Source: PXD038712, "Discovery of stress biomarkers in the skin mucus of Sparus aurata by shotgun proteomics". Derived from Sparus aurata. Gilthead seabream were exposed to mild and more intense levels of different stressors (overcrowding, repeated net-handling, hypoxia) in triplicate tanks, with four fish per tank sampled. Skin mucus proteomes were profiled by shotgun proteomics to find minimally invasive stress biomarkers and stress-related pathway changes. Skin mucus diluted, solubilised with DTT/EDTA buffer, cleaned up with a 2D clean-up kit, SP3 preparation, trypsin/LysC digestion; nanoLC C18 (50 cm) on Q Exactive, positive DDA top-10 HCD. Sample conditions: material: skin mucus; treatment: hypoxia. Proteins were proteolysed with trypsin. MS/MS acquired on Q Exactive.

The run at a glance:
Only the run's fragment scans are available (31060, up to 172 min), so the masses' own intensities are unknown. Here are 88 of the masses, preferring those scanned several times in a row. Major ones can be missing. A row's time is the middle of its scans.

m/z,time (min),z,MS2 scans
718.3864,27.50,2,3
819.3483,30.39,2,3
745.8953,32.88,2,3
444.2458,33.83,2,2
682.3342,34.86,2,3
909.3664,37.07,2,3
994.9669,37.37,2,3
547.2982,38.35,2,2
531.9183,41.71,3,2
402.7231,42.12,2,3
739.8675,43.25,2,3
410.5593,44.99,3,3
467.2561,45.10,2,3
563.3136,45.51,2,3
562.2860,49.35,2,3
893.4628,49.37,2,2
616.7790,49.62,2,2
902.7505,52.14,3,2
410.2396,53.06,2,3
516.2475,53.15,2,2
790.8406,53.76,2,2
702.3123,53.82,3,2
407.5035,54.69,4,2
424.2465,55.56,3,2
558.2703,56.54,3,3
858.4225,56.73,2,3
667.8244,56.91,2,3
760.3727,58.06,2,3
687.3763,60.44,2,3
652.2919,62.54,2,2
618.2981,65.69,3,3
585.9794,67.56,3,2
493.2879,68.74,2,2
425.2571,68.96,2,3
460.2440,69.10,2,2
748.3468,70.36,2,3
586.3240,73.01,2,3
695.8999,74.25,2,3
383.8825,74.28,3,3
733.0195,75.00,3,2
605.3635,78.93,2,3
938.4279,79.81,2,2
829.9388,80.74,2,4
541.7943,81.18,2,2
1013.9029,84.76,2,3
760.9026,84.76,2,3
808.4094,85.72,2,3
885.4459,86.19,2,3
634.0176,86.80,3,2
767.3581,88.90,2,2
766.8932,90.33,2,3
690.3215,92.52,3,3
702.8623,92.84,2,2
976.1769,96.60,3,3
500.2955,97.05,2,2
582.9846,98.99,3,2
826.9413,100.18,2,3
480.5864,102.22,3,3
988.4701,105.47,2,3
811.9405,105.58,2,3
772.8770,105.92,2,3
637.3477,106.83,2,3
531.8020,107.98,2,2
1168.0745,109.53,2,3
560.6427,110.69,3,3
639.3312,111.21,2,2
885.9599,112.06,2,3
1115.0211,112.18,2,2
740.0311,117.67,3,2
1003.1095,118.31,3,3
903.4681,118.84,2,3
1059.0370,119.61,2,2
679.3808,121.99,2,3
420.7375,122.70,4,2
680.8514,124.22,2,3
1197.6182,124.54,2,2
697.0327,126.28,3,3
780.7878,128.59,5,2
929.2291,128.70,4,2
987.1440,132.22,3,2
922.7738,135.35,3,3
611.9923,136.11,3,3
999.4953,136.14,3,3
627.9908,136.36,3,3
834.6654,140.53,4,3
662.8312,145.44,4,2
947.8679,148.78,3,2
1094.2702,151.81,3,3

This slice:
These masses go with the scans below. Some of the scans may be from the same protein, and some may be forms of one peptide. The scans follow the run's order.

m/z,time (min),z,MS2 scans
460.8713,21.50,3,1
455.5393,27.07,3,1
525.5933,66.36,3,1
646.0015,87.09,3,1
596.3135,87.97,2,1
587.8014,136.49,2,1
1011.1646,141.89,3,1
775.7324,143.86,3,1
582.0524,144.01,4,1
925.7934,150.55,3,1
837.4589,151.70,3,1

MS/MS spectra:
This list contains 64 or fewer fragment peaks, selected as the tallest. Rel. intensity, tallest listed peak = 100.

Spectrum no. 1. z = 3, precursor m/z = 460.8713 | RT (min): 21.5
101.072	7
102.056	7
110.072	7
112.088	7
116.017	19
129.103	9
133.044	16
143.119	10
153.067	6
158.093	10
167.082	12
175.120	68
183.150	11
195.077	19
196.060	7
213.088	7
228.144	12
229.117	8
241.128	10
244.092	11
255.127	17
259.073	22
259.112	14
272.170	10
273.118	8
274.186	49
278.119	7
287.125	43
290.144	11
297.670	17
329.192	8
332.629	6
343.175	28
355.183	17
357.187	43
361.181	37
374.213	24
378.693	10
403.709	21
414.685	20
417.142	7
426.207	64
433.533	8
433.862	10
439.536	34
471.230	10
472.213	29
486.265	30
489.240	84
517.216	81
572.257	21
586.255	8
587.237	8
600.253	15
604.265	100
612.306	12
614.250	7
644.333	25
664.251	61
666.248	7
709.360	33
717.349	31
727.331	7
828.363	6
Proposed sequence: RAEC(+57.02)M(+15.99)LDQADR
How sure: 0.99
Ion assignments: y1 175.12 | y2 290.14 | y3 361.18 | y4 489.24 | y5 604.27 | y6 717.35 | b2 228.14 | b3 357.19 | b4 517.22 | b4 2+ 259.11 | b5 664.25 | b5 2+ 332.63 | y1-NH3 158.09 | y2-NH3 273.12 | y3-H2O 343.18 | y4-H2O 471.23 | y4-NH3 472.21 | y5-H2O 586.26 | y5-NH3 587.24 | b5-CH4SO 600.25 | b7-CH4SO 828.36 | a3 329.19 | parent-CH4SO 3+ 439.54 | internal-LD 229.12 | internal-DQ 244.09 | Imm-Q 101.07 | Imm-E 102.06 | Imm-R-NH3 112.09 | Imm-C(cam) 133.04

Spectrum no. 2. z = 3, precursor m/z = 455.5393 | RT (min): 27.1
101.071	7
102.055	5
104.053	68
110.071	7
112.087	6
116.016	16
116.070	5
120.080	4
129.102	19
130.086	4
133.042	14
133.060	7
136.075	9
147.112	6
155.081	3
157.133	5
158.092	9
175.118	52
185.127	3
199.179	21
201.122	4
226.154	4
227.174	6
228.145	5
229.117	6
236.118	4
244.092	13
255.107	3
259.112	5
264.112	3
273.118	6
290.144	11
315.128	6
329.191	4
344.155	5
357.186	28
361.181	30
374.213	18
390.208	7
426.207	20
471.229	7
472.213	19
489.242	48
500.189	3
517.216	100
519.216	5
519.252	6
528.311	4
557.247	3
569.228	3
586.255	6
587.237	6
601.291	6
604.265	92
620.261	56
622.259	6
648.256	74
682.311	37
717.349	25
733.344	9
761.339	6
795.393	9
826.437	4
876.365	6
Against scan 1, the neutral mass is about 16.00 Da lighter. The peaks in common include that scan's b4, b4 2+, y1, y2, y3, y4, y5 and y6. Shifted by that mass: scan 1's b5 to 648.26.
Proposed sequence: RAEC(+57.02)MLDQADR
How sure: 0.99
Ion assignments: y1 175.12 | y2 290.14 | y3 361.18 | y4 489.24 | y5 604.27 | y6 717.35 | b2 228.15 | b3 357.19 | b4 517.22 | b4 2+ 259.11 | b5 648.26 | b6 761.34 | b7 876.37 | y1-NH3 158.09 | y2-NH3 273.12 | y3-NH3 344.16 | y4-H2O 471.23 | y4-NH3 472.21 | y4-H2O 2+ 236.12 | y5-H2O 586.26 | y5-NH3 587.24 | b4-NH3 500.19 | a3 329.19 | a5 620.26 | a6 733.34 | internal-LD-CO 201.12 | internal-LD 229.12 | internal-DQ 244.09 | internal-DQA 315.13 | Imm-Q 101.07 | Imm-E 102.06 | Imm-M 104.05 | Imm-R-NH3 112.09 | Imm-C(cam) 133.04

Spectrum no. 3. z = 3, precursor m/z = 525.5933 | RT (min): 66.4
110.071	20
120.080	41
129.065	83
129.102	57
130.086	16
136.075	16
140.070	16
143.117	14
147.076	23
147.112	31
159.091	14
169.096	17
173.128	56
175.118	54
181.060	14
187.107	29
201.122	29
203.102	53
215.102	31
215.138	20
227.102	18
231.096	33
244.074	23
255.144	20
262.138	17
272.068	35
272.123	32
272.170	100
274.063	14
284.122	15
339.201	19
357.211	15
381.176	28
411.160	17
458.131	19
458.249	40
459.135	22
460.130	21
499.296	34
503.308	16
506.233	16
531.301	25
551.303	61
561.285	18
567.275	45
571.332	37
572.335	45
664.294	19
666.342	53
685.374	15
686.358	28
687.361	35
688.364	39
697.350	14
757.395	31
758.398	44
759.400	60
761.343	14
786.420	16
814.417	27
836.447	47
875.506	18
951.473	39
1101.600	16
Proposed sequence: RFNLPGEPPESM(+15.99)GK
How sure: 0.90
Ion assignments: y1 147.11 | y5 2+ 284.12 | y6 664.29 | y7 761.34 | y7 2+ 381.18 | b4 531.30 | b6 685.37 | b7 814.42 | y1-H2O 129.10 | y1-NH3 130.09 | y2-NH3 187.11 | y7-CH4SO 697.35 | a4 503.31 | a7 786.42 | Imm-F 120.08

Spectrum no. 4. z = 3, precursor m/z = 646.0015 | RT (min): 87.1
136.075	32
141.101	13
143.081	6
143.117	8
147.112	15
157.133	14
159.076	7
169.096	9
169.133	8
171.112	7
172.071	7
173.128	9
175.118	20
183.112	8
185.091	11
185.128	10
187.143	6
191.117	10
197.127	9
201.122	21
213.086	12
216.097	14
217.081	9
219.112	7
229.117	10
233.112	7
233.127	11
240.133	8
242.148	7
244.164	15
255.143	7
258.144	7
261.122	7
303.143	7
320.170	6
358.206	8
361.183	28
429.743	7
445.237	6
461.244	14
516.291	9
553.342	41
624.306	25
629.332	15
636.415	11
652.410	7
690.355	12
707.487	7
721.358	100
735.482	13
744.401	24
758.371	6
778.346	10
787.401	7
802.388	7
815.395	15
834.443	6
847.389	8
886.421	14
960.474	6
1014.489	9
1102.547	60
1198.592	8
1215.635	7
Proposed sequence: AALYRDPVTDIPYANTR
How sure: 0.99
Ion assignments: y1 175.12 | y4 461.24 | y5 624.31 | y6 721.36 | y6 2+ 361.18 | y7 834.44 | b2 143.08 | b6 690.36 | b7 787.40 | b10 1102.55 | b11 1215.64 | Imm-Y 136.08

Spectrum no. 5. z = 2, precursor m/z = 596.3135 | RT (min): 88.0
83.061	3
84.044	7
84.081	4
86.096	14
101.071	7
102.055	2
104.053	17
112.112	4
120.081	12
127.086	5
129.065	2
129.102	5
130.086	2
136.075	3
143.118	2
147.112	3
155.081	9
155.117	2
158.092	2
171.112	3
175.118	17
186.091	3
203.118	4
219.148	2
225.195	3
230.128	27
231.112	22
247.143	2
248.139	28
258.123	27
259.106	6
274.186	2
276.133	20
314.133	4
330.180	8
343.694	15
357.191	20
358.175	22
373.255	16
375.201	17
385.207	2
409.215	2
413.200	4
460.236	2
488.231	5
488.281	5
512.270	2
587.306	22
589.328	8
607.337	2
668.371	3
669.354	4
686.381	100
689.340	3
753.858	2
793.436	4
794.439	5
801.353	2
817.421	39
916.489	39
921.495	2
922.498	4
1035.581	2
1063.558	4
Proposed sequence: QFVMPTDVVR
How sure: 0.99
Ion assignments: y1 175.12 | y2 274.19 | y3 373.26 | y4 488.28 | y5 589.33 | y6 686.38 | y6 2+ 343.69 | y7 817.42 | y7 2+ 409.22 | y8 916.49 | y9 1063.56 | b2 276.13 | b3 375.20 | y1-NH3 158.09 | y6-H2O 668.37 | y6-NH3 669.35 | b2-H2O 258.12 | b2-NH3 259.11 | b3-H2O 357.19 | b3-NH3 358.18 | b4-H2O 488.23 | b7-H2O 801.35 | a1 101.07 | a2 248.14 | parent-H2O 2+ 587.31 | internal-FV-CO 219.15 | internal-FV 247.14 | internal-PTD 314.13 | internal-PTDV 413.20 | internal-PTDVV 512.27 | Imm-Q-NH3 84.04 | Imm-M 104.05 | Imm-F 120.08

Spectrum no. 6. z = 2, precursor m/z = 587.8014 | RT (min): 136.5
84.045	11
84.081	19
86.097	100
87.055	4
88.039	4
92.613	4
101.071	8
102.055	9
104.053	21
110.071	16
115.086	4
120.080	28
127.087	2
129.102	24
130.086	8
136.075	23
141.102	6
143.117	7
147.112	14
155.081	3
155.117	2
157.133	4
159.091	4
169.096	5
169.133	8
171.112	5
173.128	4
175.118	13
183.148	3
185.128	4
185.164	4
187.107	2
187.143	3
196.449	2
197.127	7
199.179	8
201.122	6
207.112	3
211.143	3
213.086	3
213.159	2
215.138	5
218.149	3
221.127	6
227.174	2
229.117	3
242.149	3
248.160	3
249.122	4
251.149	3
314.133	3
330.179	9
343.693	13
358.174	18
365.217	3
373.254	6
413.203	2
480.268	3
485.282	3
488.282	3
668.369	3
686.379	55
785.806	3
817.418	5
Relative to scan 5, this peptide measures about 17.02 Da lighter. The peaks in common include that scan's y1, y3, y4, y6, y6 2+ and y7. Shifted by that mass: scan 5's b3 to 358.17.
Proposed sequence: (-17.03)-QFVMPTDVVR
How sure: 0.99
Ion assignments: y1 175.12 | y3 373.25 | y4 488.28 | y6 686.38 | y6 2+ 343.69 | y7 817.42 | b3 358.17 | y6-H2O 668.37 | a1 84.05 | a3 330.18 | internal-PTD 314.13 | internal-PTDV 413.20 | Imm-D 88.04 | Imm-Q 101.07 | Imm-M 104.05 | Imm-F 120.08

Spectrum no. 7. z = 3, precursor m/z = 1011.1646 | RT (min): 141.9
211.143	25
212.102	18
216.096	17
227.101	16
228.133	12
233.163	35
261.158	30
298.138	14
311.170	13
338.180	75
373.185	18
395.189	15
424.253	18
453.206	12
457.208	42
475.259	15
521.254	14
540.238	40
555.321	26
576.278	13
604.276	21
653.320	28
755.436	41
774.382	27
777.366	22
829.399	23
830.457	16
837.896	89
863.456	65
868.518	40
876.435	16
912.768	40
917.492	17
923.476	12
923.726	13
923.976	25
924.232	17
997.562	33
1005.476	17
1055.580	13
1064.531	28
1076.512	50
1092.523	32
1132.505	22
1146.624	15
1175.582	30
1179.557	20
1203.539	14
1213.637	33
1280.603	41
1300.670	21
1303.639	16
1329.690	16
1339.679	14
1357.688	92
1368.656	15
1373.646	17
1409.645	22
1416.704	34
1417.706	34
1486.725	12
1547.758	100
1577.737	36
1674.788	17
Proposed sequence: RADLVSLLETDSGPPAETDSNPILSDYR
How sure: 0.99
Ion assignments: y2 338.18 | y3 453.21 | y4 540.24 | y5 653.32 | y7 863.46 | y9 1064.53 | y10 1179.56 | y11 1280.60 | y12 1409.65 | y14 1577.74 | y15 1674.79 | y15 2+ 837.90 | b5 555.32 | b7 755.44 | b8 868.52 | b9 997.56 | b11 1213.64 | b12 1300.67 | b13 1357.69 | b17 2+ 876.44 | b13-H2O 1339.68 | a13 1329.69 | parent-NH3 3+ 1005.48 | internal-PI 211.14 | internal-NP 212.10 | internal-PAE 298.14 | internal-PPAE 395.19

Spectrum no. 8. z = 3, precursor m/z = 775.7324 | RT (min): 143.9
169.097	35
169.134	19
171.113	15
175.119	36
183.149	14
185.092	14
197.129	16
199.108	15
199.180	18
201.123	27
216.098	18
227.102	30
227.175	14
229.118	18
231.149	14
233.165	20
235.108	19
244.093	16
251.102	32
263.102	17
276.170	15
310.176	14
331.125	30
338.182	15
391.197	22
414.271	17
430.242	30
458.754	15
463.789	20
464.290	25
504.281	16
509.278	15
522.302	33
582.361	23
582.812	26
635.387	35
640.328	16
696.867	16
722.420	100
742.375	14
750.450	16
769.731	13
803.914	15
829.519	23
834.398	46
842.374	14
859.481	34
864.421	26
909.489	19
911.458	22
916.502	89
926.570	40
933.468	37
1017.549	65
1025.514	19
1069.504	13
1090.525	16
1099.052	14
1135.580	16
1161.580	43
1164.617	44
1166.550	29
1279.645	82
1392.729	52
Proposed sequence: KFDLSQDVIDFTGHSLALYR
How sure: 0.99
Ion assignments: y1 175.12 | y2 338.18 | y4 522.30 | y5 635.39 | y6 722.42 | y7 859.48 | y7 2+ 430.24 | y8 916.50 | y8 2+ 458.75 | y9 1017.55 | y9 2+ 509.28 | y10 1164.62 | y10 2+ 582.81 | y11 1279.65 | y11 2+ 640.33 | y12 1392.73 | y12 2+ 696.87 | y14 2+ 803.91 | y16 2+ 911.46 | y18 2+ 1025.51 | y19 2+ 1099.05 | b2 276.17 | b3 391.20 | b4 504.28 | b7 834.40 | b8 933.47 | b10 1161.58 | parent-H2O 3+ 769.73 | internal-LS 201.12 | internal-SQ 216.10 | internal-DL 229.12 | internal-FD-CO 235.11 | internal-QD 244.09 | internal-FD 263.10 | internal-SQD 331.13

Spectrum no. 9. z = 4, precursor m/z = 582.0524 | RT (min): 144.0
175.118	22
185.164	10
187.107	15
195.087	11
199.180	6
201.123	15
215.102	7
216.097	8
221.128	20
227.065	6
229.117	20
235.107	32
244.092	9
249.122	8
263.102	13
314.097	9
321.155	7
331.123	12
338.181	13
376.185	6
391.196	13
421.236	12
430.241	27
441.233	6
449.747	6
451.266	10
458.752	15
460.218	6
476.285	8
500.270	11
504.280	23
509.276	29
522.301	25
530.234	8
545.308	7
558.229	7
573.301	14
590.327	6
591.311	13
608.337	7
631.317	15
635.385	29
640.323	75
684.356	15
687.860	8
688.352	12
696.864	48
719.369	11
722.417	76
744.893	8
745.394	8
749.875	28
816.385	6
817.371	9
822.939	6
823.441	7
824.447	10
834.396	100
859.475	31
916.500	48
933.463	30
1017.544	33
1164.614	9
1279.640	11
Same neutral mass as scan 8, in a different charge state and at about the same time. The peaks in common include that scan's y8, y8 2+, y9, y9 2+, y10, y11, y11 2+ and y12 2+.
Proposed sequence: KFDLSQDVIDFTGHSLALYR
How sure: 0.99
Ion assignments: y1 175.12 | y2 338.18 | y3 451.27 | y4 522.30 | y5 635.39 | y6 722.42 | y7 859.48 | y7 2+ 430.24 | y8 916.50 | y8 2+ 458.75 | y9 1017.54 | y9 2+ 509.28 | y10 1164.61 | y11 1279.64 | y11 2+ 640.32 | y12 2+ 696.86 | b3 391.20 | b4 504.28 | b5 591.31 | b6 719.37 | b7 834.40 | b8 933.46 | y2-NH3 321.16 | y7-H2O 2+ 421.24 | y8-H2O 2+ 449.75 | y9-H2O 2+ 500.27 | y11-H2O 2+ 631.32 | y12-H2O 2+ 687.86 | y12-NH3 2+ 688.35 | b5-H2O 573.30 | b7-H2O 816.39 | b7-NH3 817.37 | a4 476.29 | internal-DV-CO 187.11 | internal-GH 195.09 | internal-LS 201.12 | internal-DV 215.10 | internal-SQ 216.10 | internal-FT-CO 221.13 | internal-DL 229.12 | internal-FD-CO 235.11 | internal-QD 244.09 | internal-FT 249.12 | internal-FD 263.10 | internal-SQD 331.12 | internal-FDL 376.19

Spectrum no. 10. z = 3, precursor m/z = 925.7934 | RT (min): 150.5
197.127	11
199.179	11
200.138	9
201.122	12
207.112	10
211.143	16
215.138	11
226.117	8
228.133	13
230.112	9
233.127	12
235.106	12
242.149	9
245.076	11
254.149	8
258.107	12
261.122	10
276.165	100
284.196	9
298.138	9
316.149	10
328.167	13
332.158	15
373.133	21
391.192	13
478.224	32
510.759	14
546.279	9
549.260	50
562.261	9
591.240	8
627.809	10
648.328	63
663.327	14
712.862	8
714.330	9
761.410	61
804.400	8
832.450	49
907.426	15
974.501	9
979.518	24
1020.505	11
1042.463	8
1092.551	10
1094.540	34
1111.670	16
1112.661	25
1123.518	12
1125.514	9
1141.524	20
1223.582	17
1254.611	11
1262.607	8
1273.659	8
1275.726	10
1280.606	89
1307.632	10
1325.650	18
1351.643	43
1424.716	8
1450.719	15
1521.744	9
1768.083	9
Proposed sequence: FSPYAFNGGTVLAVAGEDFAIVASDTR
How sure: 0.99
Ion assignments: y2 276.17 | y3 391.19 | y4 478.22 | y5 549.26 | y6 648.33 | y7 761.41 | y8 832.45 | y9 979.52 | y10 1094.54 | y11 1223.58 | y12 1280.61 | y13 1351.64 | y14 1450.72 | y15 1521.74 | b2 235.11 | b3 332.16 | b10 1042.46 | b11 1141.52 | b12 1254.61 | b13 1325.65 | b14 1424.72 | y12-H2O 1262.61 | b11-H2O 1123.52 | b13-H2O 1307.63 | a2 207.11 | internal-TV 201.12 | internal-VAG 228.13 | internal-PY-CO 233.13 | internal-AVA 242.15 | internal-ED 245.08 | internal-AGE 258.11 | internal-PY 261.12 | internal-VLA 284.20 | internal-AGED 373.13

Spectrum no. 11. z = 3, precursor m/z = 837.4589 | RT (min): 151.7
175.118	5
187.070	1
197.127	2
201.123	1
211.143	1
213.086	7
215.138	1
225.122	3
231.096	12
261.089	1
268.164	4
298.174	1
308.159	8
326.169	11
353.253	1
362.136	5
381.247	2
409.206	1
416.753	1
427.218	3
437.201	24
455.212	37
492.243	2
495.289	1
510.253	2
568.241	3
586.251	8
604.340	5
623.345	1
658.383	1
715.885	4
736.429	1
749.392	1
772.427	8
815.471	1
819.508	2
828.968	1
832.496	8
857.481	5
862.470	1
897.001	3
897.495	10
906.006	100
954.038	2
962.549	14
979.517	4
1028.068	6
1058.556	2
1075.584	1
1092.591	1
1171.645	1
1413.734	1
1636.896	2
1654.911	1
Proposed sequence: not identified

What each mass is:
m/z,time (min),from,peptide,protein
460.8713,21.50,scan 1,RAEC(+57.02)M(+15.99)LDQADR,LCP1
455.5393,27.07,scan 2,RAEC(+57.02)MLDQADR,LCP1
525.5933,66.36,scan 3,RFNLPGEPPESM(+15.99)GK,GDI2
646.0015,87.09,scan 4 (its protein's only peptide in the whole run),AALYRDPVTDIPYANTR,VPS72 (rests on one peptide)
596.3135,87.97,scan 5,QFVMPTDVVR,LCP1
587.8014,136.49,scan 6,(-17.03)-QFVMPTDVVR,LCP1
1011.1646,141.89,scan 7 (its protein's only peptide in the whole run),RADLVSLLETDSGPPAETDSNPILSDYR,casp8 (rests on one peptide)
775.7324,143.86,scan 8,KFDLSQDVIDFTGHSLALYR,GDI2
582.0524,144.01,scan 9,KFDLSQDVIDFTGHSLALYR,GDI2
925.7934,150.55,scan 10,FSPYAFNGGTVLAVAGEDFAIVASDTR,PSMB1
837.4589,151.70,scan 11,no label,-

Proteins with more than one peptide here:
- Scans 1, 2, 5 and 6: 2 peptides of Lymphocyte cytosolic protein 1 (L-plastin) (LCP1, A0A671TQQ4). These scans cover residues 327-337 and 342-351 of its 508 residues.
- Scans 3, 8 and 9: 2 peptides of Rab GDP dissociation inhibitor (GDI2, A0A671WSN2). These scans cover residues 55-68 and 174-193 of its 446 residues.